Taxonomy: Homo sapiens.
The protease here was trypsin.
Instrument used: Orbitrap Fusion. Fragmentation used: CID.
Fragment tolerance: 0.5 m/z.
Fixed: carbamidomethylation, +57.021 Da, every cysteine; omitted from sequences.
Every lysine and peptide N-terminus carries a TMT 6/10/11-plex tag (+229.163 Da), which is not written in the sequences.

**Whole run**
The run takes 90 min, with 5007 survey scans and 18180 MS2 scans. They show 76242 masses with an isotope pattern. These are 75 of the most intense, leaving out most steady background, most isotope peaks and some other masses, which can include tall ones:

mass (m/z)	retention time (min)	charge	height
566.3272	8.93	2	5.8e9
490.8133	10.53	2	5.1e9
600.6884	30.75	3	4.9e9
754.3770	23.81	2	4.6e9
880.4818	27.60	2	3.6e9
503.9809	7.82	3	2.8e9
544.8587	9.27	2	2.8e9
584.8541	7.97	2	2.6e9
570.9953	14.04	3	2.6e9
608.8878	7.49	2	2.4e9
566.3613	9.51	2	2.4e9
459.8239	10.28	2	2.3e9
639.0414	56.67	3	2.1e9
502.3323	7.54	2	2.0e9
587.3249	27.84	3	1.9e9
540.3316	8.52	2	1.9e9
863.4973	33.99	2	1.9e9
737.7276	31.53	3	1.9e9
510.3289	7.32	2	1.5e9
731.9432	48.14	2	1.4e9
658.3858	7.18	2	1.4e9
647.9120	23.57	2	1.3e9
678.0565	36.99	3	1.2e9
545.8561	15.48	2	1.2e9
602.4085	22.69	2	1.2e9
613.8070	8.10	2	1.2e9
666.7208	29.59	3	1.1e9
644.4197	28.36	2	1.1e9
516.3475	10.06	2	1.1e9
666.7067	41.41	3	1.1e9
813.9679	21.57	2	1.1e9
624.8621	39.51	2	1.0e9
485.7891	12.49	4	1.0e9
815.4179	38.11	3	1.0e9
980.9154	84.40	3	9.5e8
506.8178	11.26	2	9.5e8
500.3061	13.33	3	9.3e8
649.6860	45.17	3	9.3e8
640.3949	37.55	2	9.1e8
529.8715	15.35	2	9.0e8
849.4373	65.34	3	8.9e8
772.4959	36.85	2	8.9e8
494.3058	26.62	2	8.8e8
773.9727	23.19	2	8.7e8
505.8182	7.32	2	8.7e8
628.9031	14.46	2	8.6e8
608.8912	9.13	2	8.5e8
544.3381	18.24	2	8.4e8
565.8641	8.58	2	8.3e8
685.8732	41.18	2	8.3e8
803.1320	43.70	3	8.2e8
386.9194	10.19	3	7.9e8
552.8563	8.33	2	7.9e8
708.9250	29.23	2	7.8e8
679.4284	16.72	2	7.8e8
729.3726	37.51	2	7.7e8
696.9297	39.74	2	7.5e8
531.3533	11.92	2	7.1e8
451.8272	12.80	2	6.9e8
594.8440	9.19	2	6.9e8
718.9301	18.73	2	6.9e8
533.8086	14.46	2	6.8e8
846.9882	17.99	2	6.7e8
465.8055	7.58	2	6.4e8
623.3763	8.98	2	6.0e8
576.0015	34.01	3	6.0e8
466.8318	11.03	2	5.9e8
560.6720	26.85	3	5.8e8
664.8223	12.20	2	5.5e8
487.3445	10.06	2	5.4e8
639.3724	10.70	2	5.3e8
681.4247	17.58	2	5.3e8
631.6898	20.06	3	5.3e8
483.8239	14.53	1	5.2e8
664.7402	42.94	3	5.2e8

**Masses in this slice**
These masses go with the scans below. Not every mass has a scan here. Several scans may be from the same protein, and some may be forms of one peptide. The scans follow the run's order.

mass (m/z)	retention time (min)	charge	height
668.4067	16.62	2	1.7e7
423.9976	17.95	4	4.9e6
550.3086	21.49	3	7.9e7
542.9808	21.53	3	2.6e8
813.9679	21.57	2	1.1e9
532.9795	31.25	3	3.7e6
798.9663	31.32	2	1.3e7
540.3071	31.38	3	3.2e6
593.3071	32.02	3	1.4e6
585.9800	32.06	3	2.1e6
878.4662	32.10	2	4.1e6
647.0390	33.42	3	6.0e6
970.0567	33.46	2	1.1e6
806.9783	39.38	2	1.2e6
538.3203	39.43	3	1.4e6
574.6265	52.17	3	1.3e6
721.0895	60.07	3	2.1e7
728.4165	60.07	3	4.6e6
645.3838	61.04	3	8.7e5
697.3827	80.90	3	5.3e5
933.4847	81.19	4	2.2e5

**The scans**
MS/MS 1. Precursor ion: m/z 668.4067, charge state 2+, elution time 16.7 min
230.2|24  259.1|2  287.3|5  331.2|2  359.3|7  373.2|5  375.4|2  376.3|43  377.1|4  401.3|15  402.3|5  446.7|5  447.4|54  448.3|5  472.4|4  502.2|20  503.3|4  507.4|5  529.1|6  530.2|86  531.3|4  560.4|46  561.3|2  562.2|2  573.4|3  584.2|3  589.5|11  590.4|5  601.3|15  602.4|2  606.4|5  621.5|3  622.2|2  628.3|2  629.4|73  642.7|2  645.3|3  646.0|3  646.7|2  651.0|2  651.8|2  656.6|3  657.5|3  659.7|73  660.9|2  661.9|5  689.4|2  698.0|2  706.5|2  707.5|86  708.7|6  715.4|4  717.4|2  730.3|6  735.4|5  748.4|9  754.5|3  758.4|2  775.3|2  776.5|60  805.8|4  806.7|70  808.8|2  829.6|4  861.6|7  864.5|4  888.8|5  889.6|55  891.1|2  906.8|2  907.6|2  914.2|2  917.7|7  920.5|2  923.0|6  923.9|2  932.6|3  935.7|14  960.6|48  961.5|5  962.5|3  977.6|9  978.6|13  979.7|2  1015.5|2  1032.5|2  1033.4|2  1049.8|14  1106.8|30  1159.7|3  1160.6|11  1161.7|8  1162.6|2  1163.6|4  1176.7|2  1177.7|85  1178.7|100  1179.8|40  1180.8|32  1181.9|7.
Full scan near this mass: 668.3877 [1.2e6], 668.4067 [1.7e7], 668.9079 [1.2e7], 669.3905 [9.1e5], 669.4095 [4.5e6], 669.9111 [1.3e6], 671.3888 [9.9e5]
Call: GNEVFLAK - near certain
Source protein: T-complex protein 1 subunit theta (CCT8, P50990)
Fragment matches: 259.1 [a1] | 287.3 [b1] | 359.3 [y1-NH3] | 373.2 [a2] | 376.3 [y1] | 377.1 [y1 isotope] | 401.3 [b2] | 402.3 [b2 isotope] | 447.4 [y2] | 448.3 [y2 isotope] | 502.2 [a3] | 530.2 [b3] | 531.3 [b3 isotope] | 560.4 [y3] | 561.3 [y3 isotope] | 601.3 [a4] | 629.4 [b4] | 659.7 [prec-H2O++] | 707.5 [y4] | 708.7 [y4 isotope] | 748.4 [a5] | 776.5 [b5] | 806.7 [y5] | 889.6 [b6] | 917.7 [y6-H2O] | 935.7 [y6] | 960.6 [b7] | 961.5 [b7 isotope] | 1049.8 [y7]

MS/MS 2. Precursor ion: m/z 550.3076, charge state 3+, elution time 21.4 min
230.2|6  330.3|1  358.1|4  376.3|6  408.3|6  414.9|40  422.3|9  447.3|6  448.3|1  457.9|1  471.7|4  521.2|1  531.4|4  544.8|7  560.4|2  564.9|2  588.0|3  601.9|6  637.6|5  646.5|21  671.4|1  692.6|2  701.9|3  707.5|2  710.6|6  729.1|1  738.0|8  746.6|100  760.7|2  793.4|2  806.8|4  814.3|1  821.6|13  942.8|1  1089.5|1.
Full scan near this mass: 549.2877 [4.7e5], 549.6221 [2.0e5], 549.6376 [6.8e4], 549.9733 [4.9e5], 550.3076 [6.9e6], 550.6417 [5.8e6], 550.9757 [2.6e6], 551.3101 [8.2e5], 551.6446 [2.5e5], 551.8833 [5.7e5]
Against scan 1, the neutral mass is about 313.10 Da heavier. Shared peaks include that scan's y1, y2, y3 and y4. Shifted by that mass: scan 1's b5 to 1089.5 (b7 here).
Call: QYGNEVFLAK with a sodium ion in place of a proton (+21.982 Da); the site is not settled - very likely
Source protein: T-complex protein 1 subunit theta (CCT8, P50990)
Fragment matches: 376.3 [y1] | 422.3 [b5++] | 447.3 [y2] | 448.3 [y2 isotope] | 471.7 [b6++] | 560.4 [y3] | 601.9 [b8++] | 646.5 [y9++] | 707.5 [y4] | 1089.5 [b7]

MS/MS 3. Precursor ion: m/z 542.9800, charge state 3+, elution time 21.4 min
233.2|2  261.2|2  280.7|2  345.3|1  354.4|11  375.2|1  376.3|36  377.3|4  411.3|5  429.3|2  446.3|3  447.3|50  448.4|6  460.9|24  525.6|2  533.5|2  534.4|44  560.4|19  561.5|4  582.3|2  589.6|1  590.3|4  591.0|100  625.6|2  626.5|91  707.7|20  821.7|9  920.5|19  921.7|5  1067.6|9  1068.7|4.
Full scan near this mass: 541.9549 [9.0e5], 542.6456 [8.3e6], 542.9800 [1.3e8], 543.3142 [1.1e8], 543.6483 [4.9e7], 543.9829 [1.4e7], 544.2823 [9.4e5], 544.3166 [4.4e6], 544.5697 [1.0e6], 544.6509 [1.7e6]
Compared with scan 2, the neutral mass is about 21.98 Da lighter. Recurring here: scan 2's y1, y2 and y4. Moved by the same mass, divided by the ion's charge: that scan's b5++ to 411.3, b6++ to 460.9, b7 to 1067.6, b8++ to 591.0.
Call: QYGNEVFLAK - near certain
Source protein: T-complex protein 1 subunit theta (CCT8, P50990)
Fragment matches: 261.2 [b2++] | 354.4 [y4++] | 376.3 [y1] | 377.3 [y1 isotope] | 411.3 [b5++] | 429.3 [y2-H2O] | 447.3 [y2] | 448.4 [y2 isotope] | 460.9 [b6++] | 534.4 [b7++] | 560.4 [y3 or b3-H2O] | 591.0 [b8++] | 626.5 [b9++] | 707.7 [y4] | 920.5 [b6] | 921.7 [b6 isotope] | 1067.6 [b7] | 1068.7 [b7 isotope]

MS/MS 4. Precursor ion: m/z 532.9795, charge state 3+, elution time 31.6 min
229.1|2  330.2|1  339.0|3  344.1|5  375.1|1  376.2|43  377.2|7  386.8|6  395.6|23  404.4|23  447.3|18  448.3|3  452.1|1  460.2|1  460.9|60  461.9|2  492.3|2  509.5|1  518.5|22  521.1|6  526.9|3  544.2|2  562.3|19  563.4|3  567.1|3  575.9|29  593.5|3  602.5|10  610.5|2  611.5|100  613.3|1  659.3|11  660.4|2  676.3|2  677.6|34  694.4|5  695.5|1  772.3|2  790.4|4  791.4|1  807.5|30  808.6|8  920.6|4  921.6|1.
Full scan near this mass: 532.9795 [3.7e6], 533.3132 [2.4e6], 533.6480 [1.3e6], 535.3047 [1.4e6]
Call: YVTTILDDAK - near certain
Source protein: Transcription initiation factor TFIID subunit 9B (TAF9B, Q9HBM6) (or a close relative)
Fragment matches: 376.2 [y1] | 377.2 [y1 isotope] | 386.8 [y5-H2O++] | 404.4 [b5++] | 447.3 [y2] | 448.3 [y2 isotope] | 460.9 [b6++] | 492.3 [b2] | 518.5 [b7++] | 526.9 [prec-H2O+++] | 562.3 [y3] | 563.4 [y3 isotope] | 575.9 [b8++] | 602.5 [b9-H2O++] | 611.5 [b9++] | 659.3 [y4-H2O] | 676.3 [b4-H2O] | 677.6 [y4] | 694.4 [b4] | 695.5 [b4 isotope] | 790.4 [y5] | 791.4 [y5 isotope] | 807.5 [b5] | 808.6 [b5 isotope] | 920.6 [b6] | 921.6 [b6 isotope]

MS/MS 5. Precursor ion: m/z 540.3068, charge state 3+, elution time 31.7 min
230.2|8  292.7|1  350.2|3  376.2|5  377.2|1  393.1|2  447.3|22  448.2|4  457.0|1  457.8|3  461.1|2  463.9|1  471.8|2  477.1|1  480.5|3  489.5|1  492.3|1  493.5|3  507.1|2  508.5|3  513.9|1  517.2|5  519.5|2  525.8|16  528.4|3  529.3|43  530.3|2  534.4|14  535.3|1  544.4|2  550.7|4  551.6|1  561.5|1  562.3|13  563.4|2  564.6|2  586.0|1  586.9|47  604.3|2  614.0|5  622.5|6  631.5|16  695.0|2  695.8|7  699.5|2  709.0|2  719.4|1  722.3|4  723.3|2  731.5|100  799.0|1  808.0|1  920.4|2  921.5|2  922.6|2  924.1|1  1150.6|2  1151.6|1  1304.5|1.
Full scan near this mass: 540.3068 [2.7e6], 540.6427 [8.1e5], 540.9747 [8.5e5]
Call: YVTTILDDAK with a sodium ion in place of a proton (+21.982 Da); the site is not settled - toss-up
Source protein: Transcription initiation factor TFIID subunit 9B (TAF9B, Q9HBM6) (or a close relative), if the peptide is right
Fragment matches: 350.2 [y4++] | 376.2 [y1] | 377.2 [y1 isotope] | 447.3 [y2] | 448.2 [y2 isotope] | 461.1 [b6++] | 529.3 [b7++] | 534.4 [prec-H2O+++] | 562.3 [y3] | 563.4 [y3 isotope] | 564.6 [y8++] | 586.9 [b8++] | 622.5 [b9++] | 699.5 [y4]

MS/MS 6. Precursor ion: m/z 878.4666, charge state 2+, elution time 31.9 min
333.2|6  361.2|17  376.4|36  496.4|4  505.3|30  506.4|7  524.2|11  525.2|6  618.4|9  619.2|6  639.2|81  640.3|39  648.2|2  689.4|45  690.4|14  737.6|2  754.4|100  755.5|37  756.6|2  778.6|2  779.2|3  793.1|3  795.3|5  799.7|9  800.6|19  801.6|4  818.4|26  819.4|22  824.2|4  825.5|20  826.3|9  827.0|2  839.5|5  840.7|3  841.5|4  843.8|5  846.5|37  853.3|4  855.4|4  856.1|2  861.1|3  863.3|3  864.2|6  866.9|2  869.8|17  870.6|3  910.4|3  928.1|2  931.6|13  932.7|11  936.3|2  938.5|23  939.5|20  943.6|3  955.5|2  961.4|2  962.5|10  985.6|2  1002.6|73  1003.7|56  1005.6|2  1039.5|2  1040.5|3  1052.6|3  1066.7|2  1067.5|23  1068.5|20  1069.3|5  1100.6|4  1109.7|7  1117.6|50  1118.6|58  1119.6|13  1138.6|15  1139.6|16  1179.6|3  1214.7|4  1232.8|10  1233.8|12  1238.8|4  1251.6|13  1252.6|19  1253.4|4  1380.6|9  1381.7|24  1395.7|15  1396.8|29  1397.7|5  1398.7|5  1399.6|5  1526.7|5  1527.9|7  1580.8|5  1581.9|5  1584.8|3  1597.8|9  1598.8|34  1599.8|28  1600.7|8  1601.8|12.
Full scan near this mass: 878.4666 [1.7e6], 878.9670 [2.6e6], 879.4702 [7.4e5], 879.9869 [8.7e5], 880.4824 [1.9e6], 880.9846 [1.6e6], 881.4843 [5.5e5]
Call: MYDDAIEAIEK - near certain
Source protein: Mannosyl-oligosaccharide 1,2-alpha-mannosidase IB (MAN1A2, O60476)
Fragment matches: 333.2 [a1] | 361.2 [b1] | 376.4 [y1] | 496.4 [a2] | 505.3 [y2] | 524.2 [b2] | 618.4 [y3] | 639.2 [b3] | 640.3 [b3 isotope] | 689.4 [y4] | 690.4 [y4 isotope] | 754.4 [b4] | 755.5 [b4 isotope] | 818.4 [y5] | 825.5 [b5] | 826.3 [b5 isotope] | 869.8 [prec-H2O++] | 931.6 [y6] | 938.5 [b6] | 985.6 [y7-NH3] | 1002.6 [y7] | 1003.7 [y7 isotope] | 1039.5 [a7] | 1067.5 [b7] | 1100.6 [y8-NH3] | 1117.6 [y8] | 1138.6 [b8] | 1214.7 [y9-H2O] | 1232.8 [y9] | 1251.6 [b9] | 1380.6 [b10] | 1395.7 [y10]

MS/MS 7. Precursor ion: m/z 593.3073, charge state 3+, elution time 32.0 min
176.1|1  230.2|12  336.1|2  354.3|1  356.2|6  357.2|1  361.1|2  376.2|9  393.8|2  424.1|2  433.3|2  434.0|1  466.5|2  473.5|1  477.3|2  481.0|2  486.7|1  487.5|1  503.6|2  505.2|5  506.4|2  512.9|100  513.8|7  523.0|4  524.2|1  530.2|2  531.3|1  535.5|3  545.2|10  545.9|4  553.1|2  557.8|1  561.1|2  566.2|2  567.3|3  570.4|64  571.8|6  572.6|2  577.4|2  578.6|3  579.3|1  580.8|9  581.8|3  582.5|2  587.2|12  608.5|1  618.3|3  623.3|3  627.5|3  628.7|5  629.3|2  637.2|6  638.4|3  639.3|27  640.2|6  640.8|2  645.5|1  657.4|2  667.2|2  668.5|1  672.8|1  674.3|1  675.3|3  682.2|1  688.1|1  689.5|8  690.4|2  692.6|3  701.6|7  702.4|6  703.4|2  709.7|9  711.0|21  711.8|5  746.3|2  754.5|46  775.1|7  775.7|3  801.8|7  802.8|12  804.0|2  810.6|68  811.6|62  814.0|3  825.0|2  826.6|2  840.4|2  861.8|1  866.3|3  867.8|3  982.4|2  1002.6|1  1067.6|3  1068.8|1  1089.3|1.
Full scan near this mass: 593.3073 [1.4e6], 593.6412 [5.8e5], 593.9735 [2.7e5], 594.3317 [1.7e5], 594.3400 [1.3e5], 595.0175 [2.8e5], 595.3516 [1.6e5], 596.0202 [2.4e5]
Against scan 6, this peptide measures about 21.98 Da heavier. The peaks in common include scan 6's b1, b3, b4, y1, y2, y3 and y4.
Call: MYDDAIEAIEK and a sodium ion in place of a proton (+21.982 Da), position not fixed by the fragments - very likely
Source protein: Mannosyl-oligosaccharide 1,2-alpha-mannosidase IB (MAN1A2, O60476)
Fragment matches: 361.1 [b1] | 376.2 [y1] | 477.3 [y6++] | 505.2 [y2] | 506.4 [y2 isotope] | 512.9 [y7++] | 545.2 [b7++] | 570.4 [y8++] | 580.8 [b8++] | 587.2 [prec-H2O+++] | 618.3 [y3] | 639.3 [b3] | 640.2 [b3 isotope] | 689.5 [y4] | 690.4 [y4 isotope] | 709.7 [y10++] | 754.5 [b4]

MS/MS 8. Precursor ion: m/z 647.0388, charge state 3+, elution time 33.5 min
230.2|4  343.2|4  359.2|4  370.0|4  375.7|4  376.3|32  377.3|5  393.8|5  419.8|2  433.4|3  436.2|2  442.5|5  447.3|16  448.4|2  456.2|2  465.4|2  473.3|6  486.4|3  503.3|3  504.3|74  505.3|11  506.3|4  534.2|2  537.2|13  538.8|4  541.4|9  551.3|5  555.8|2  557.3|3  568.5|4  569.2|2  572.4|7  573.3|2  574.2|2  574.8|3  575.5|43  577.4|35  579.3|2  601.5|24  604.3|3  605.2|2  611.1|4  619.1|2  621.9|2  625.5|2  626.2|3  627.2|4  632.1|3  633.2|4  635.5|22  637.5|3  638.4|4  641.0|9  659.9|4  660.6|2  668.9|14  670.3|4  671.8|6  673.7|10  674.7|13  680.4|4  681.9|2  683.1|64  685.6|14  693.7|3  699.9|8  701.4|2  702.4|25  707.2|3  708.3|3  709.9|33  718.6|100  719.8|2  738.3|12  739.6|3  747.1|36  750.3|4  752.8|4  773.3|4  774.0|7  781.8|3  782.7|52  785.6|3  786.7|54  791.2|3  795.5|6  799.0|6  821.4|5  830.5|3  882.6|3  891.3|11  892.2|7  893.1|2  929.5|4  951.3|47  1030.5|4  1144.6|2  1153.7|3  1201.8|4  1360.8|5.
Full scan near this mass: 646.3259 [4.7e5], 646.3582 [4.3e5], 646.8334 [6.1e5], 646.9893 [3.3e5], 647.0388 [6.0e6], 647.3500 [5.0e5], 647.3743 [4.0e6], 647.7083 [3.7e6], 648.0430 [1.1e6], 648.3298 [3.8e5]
Call: ITQLTPFNGYAGAK - near certain
Source protein: Long-chain fatty acid transport protein 2 (SLC27A2, O14975)
Fragment matches: 343.2 [b1] | 376.3 [y1] | 377.3 [y1 isotope] | 447.3 [y2] | 448.4 [y2 isotope] | 504.3 [y3] | 505.3 [y3 isotope] | 572.4 [b3] | 573.3 [b3 isotope] | 575.5 [y4] | 577.4 [y9++] | 601.5 [b9++] | 641.0 [prec-H2O+++] | 673.7 [b10-H2O++] | 683.1 [b10++] | 685.6 [b4] | 718.6 [b11++] | 738.3 [y5 or b12-H2O++] | 747.1 [b12++] | 782.7 [b13++] | 786.7 [b5] | 795.5 [y6] | 799.0 [y13++] | 1030.5 [b7] | 1144.6 [b8] | 1153.7 [y9] | 1201.8 [b9]

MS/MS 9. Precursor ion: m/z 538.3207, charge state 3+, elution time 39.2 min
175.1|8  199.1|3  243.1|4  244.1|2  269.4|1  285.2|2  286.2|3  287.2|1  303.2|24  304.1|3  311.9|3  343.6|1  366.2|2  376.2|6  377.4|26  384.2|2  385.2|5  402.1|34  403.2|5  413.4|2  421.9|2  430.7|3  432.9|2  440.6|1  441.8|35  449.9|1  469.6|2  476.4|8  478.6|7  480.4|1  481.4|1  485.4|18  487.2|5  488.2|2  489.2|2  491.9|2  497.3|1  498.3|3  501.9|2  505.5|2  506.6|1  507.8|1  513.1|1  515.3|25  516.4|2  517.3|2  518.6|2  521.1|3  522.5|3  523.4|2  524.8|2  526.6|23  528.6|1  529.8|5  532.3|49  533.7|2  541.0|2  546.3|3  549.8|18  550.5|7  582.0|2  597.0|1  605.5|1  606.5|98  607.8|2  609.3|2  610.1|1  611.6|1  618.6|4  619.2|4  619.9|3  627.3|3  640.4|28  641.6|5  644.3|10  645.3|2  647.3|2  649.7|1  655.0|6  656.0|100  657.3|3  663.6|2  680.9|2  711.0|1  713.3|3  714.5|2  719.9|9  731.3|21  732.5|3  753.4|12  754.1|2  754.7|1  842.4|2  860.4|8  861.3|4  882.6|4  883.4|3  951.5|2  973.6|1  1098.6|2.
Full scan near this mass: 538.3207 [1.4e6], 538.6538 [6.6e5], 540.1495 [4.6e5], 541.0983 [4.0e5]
Call: LPTVLESELVQR - near certain
Source protein: Rho guanine nucleotide exchange factor 18 (ARHGEF18, Q6ZSZ5)
Fragment matches: 175.1 [y1] | 286.2 [y2-NH3] | 303.2 [y2] | 366.2 [y6++] | 377.4 [b5++] | 384.2 [y3-H2O] | 385.2 [y3-NH3] | 402.1 [y3] | 403.2 [y3 isotope] | 430.7 [y7++] | 441.8 [b6++] | 476.4 [b7-H2O++] | 485.4 [b7++] | 487.2 [y8++] | 498.3 [y4-NH3] | 515.3 [y4] | 516.4 [y4 isotope] | 532.3 [prec-H2O+++] | 549.8 [b8++] | 606.5 [b9++] | 640.4 [b4] | 641.6 [b4 isotope] | 644.3 [y5] | 645.3 [y5 isotope] | 656.0 [b10++] | 713.3 [y6-H2O] | 719.9 [b11++] | 731.3 [y6] | 732.5 [y6 isotope] | 753.4 [b5] | 860.4 [y7] | 861.3 [y7 isotope] | 882.6 [b6] | 883.4 [b6 isotope] | 1098.6 [b8]

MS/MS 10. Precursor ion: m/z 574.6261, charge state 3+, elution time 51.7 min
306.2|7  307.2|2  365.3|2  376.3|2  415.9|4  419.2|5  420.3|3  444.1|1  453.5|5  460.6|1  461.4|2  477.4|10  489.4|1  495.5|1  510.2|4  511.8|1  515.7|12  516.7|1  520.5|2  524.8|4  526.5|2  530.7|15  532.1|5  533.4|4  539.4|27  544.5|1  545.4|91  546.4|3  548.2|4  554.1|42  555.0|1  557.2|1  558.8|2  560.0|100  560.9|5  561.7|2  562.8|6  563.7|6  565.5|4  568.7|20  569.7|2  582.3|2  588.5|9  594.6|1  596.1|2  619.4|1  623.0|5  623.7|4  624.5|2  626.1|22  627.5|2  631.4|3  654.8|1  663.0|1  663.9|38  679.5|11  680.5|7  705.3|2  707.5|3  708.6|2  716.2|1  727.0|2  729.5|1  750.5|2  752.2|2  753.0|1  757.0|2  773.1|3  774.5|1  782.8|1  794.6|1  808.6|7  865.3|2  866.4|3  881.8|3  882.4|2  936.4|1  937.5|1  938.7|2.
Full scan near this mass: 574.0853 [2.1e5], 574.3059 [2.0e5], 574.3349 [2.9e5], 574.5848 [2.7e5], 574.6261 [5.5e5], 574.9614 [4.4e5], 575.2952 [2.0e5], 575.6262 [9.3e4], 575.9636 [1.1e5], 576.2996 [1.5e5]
Call: none found

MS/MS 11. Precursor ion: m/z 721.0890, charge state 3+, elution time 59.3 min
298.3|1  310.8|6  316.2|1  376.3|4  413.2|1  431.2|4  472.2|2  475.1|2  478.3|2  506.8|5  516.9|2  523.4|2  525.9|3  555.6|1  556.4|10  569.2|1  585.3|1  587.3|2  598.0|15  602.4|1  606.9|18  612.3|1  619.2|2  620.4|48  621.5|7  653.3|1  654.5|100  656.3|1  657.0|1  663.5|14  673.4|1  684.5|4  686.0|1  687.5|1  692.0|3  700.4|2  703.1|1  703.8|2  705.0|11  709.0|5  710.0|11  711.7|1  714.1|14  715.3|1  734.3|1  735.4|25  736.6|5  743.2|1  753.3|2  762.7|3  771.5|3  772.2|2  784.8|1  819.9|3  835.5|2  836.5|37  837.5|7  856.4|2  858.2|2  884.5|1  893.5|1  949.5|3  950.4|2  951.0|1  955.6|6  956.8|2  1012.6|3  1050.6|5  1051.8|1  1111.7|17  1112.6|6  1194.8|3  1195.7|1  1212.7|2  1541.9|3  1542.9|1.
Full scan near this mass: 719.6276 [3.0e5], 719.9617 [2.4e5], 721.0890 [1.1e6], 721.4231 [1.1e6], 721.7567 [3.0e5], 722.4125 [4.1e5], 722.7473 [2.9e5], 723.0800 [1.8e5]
Call: EILVGDVGVTITDPFK - near certain
Source protein: Destrin (DSTN, P60981)
Fragment matches: 310.8 [y3++] | 376.3 [y1] | 478.3 [b7++] | 506.8 [b8++] | 523.4 [y2] | 525.9 [y7++] | 556.4 [b9++] | 598.0 [b10-H2O++] | 606.9 [b10++] | 620.4 [y3] | 621.5 [y3 isotope] | 654.5 [b11-H2O++] | 663.5 [b11++] | 684.5 [b4] | 705.0 [b12-H2O++] | 714.1 [b12++] | 735.4 [y4] | 771.5 [b13++] | 819.9 [b14++] | 836.5 [y5] | 837.5 [y5 isotope] | 856.4 [b6] | 949.5 [y6] | 950.4 [y6 isotope] | 955.6 [b7] | 1012.6 [b8] | 1050.6 [y7] | 1051.8 [y7 isotope] | 1111.7 [b9] | 1112.6 [b9 isotope] | 1194.8 [b10-H2O] | 1195.7 [b10-H2O isotope] | 1212.7 [b10] | 1541.9 [b13] | 1542.9 [b13 isotope]

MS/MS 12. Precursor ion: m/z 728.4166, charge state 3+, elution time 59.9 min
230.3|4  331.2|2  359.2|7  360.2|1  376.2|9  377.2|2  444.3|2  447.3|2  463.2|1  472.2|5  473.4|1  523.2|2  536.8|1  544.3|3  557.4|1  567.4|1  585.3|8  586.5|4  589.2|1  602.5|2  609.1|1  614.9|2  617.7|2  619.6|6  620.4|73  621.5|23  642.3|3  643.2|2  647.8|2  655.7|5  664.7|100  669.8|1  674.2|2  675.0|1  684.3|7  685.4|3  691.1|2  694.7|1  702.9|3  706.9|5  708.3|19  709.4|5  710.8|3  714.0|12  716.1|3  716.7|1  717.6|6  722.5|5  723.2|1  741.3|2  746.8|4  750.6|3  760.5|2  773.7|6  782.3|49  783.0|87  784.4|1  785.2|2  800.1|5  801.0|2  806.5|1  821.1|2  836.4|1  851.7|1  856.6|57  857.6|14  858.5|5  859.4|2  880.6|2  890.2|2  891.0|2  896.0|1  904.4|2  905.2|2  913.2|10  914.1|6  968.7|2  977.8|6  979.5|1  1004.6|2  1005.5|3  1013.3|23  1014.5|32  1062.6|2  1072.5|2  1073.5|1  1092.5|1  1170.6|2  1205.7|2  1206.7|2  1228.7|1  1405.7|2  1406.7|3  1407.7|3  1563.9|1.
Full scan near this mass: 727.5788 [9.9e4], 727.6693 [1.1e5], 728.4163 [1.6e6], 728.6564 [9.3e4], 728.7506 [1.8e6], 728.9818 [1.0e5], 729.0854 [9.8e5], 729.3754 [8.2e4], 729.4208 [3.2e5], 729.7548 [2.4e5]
Against scan 11, this peptide measures about 21.98 Da heavier. Recurring here: that scan's b4, b12++, y1 and y3. Moved by the same mass, divided by the ion's charge: that scan's b13++ to 782.3.
Call: EILVGDVGVTITDPFK and a sodium ion in place of a proton (+21.982 Da), position not fixed by the fragments - very likely
Source protein: Destrin (DSTN, P60981)
Fragment matches: 376.2 [y1] | 377.2 [y1 isotope] | 472.2 [b2] | 473.4 [b2 isotope] | 585.3 [b3] | 620.4 [y3] | 621.5 [y3 isotope] | 664.7 [y10++] | 684.3 [b4] | 685.4 [b4 isotope] | 714.0 [b12++] | 750.6 [y12++] | 782.3 [b13++] | 800.1 [y13++] | 856.6 [y14++] | 913.2 [y15++]

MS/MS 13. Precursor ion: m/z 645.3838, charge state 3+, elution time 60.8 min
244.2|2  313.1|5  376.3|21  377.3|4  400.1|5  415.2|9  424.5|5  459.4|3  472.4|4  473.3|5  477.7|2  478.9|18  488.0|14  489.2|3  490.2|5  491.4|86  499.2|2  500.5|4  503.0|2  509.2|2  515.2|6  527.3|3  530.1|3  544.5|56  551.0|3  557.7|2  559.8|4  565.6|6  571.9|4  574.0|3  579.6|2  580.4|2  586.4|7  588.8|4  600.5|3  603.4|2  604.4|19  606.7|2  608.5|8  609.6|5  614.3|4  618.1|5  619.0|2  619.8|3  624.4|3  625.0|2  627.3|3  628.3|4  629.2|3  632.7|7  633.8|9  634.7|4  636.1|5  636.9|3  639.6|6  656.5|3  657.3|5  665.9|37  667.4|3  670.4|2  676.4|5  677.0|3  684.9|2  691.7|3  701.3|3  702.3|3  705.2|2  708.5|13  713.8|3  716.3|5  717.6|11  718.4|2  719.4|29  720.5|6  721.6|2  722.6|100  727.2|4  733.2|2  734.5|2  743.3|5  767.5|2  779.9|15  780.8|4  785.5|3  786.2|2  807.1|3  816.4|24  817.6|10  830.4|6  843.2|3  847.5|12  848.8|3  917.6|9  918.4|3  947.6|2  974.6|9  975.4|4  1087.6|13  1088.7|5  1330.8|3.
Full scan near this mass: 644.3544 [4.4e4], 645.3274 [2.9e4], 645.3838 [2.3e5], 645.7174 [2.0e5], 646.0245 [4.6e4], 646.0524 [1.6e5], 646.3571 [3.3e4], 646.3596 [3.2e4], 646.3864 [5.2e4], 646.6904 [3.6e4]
Call: LNFIVTGLQDIDK - near certain
Source protein: Mediator of RNA polymerase II transcription subunit 10 (MED10, Q9BTT4)
Fragment matches: 376.3 [y1] | 377.3 [y1 isotope] | 473.3 [y2-H2O] | 478.9 [b7-H2O++] | 488.0 [b7++] | 491.4 [y2] | 544.5 [b8++] | 559.8 [y8++] | 604.4 [y3] | 608.5 [b9++] | 665.9 [y10++ or b10++] | 717.6 [b4] | 718.4 [b4 isotope] | 719.4 [y4] | 720.5 [y4 isotope] | 722.6 [b11++] | 779.9 [b12++] | 816.4 [b5] | 817.6 [b5 isotope] | 847.5 [y5] | 917.6 [b6] | 974.6 [b7] | 975.4 [b7 isotope] | 1087.6 [b8] | 1088.7 [b8 isotope]

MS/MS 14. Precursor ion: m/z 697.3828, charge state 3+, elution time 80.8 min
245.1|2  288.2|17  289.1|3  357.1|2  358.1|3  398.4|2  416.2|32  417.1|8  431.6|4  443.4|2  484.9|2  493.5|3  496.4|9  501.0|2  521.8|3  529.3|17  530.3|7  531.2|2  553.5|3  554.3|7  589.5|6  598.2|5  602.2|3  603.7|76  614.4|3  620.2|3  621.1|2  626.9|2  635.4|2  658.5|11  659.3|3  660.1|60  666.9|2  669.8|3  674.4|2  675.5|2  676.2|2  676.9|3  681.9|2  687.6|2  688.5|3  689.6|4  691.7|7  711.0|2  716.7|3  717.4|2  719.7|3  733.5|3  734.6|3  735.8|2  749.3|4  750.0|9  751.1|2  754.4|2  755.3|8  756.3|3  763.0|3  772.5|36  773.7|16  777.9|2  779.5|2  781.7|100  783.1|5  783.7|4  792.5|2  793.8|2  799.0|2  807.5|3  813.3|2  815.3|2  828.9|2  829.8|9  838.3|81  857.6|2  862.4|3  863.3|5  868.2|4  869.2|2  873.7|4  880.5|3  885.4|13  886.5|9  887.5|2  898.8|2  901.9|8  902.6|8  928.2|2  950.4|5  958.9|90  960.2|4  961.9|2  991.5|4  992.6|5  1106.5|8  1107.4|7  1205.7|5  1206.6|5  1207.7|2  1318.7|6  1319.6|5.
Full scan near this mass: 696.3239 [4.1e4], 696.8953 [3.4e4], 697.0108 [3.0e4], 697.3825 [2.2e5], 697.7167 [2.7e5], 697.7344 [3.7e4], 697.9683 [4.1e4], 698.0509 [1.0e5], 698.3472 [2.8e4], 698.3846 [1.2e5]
Call: GDVTFLEDVLNEIQLR - near certain
Source protein: Probable arginine--tRNA ligase, mitochondrial (RARS2, Q5T160)
Fragment matches: 288.2 [y2] | 416.2 [y3] | 417.1 [y3 isotope] | 496.4 [b7++] | 529.3 [y4] | 530.3 [y4 isotope] | 603.7 [b9++] | 658.5 [y5] | 660.1 [b10++] | 749.3 [b5] | 754.4 [y6-H2O] | 772.5 [y6] | 781.7 [b12++] | 838.3 [b13++] | 862.4 [b6] | 885.4 [y7] | 886.5 [y7 isotope] | 902.6 [y15++] | 958.9 [b15++] | 991.5 [b7] | 1106.5 [b8] | 1107.4 [b8 isotope] | 1205.7 [b9] | 1206.6 [b9 isotope] | 1318.7 [b10] | 1319.6 [b10 isotope]

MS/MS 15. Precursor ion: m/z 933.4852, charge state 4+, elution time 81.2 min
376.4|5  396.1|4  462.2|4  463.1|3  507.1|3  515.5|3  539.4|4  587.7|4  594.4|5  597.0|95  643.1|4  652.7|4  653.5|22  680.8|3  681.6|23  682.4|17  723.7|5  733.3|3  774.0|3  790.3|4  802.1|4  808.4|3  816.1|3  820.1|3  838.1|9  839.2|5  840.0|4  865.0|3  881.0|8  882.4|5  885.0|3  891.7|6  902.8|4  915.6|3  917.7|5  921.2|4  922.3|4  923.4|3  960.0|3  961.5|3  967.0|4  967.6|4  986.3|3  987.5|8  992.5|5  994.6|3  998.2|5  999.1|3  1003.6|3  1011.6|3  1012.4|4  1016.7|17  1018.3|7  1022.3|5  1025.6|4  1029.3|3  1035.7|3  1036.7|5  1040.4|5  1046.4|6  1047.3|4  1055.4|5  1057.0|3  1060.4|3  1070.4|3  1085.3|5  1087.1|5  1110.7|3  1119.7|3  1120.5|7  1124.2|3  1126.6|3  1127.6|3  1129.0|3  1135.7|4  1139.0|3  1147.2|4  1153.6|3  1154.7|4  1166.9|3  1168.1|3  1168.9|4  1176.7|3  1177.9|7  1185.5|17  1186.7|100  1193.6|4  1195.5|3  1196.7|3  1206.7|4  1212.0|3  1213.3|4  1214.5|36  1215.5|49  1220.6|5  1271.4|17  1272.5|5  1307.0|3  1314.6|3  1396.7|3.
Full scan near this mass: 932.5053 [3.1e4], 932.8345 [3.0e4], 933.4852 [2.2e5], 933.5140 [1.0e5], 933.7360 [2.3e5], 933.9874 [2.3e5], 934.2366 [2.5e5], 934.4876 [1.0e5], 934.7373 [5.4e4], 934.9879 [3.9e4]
Call: TAIAM[+15.9949]GMAQALGPDTPFTAIAGSEIFSLEMSK - likely or TAIAMGM[+15.9949]AQALGPDTPFTAIAGSEIFSLEMSK - long shot
Localization is not certain.
Source protein: RuvB-like 2 (RUVBL2, Q9Y230)
Fragment matches for the first candidate: 376.4 [y1] | 515.5 [b3] | 594.4 [y3] | 681.6 [b12++] | 838.1 [b15++] | 992.5 [b8] | 1185.5 [y20++] | 1214.5 [y21++]

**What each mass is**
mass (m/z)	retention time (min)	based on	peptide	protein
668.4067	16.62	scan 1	GNEVFLAK	CCT8
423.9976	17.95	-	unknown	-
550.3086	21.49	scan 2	QYGNEVFLAK plus a sodium ion in place of a proton (+21.982 Da), site not determined	CCT8
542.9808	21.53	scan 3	QYGNEVFLAK	CCT8
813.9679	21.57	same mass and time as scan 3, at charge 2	QYGNEVFLAK	CCT8
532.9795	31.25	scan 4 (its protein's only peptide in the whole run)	YVTTILDDAK	TAF9B (or a close relative) (rests on one peptide)
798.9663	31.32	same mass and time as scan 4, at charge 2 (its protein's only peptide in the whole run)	YVTTILDDAK	TAF9B (or a close relative) (rests on one peptide)
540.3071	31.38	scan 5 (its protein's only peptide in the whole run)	YVTTILDDAK with a sodium ion in place of a proton (+21.982 Da); the site is not settled (only a guess)	TAF9B (or a close relative), if the peptide is right (rests on one peptide)
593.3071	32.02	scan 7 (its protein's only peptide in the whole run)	MYDDAIEAIEK + a sodium ion in place of a proton (+21.982 Da) (site open)	MAN1A2 (rests on one peptide)
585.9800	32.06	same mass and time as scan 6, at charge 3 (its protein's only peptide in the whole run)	MYDDAIEAIEK	MAN1A2 (rests on one peptide)
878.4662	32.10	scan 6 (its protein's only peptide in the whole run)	MYDDAIEAIEK	MAN1A2 (rests on one peptide)
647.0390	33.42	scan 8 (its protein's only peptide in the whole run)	ITQLTPFNGYAGAK	SLC27A2 (rests on one peptide)
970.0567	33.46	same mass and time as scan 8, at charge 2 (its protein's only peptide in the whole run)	ITQLTPFNGYAGAK	SLC27A2 (rests on one peptide)
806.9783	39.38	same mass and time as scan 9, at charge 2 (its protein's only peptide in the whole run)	LPTVLESELVQR	ARHGEF18 (rests on one peptide)
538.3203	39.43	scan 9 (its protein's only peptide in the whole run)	LPTVLESELVQR	ARHGEF18 (rests on one peptide)
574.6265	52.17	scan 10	unknown	-
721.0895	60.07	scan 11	EILVGDVGVTITDPFK	DSTN
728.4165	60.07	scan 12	EILVGDVGVTITDPFK + a sodium ion in place of a proton (+21.982 Da) (site open)	DSTN
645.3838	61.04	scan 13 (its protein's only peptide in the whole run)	LNFIVTGLQDIDK	MED10 (rests on one peptide)
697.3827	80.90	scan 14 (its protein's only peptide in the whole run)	GDVTFLEDVLNEIQLR	RARS2 (rests on one peptide)
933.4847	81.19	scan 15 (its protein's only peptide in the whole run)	TAIAM[+15.9949]GMAQALGPDTPFTAIAGSEIFSLEMSK (site uncertain)	RUVBL2 (rests on one peptide)

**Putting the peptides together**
- Scans 1, 2 and 3: 2 peptides of T-complex protein 1 subunit theta (CCT8, P50990). These scans cover residues 172-181 of its 548 residues.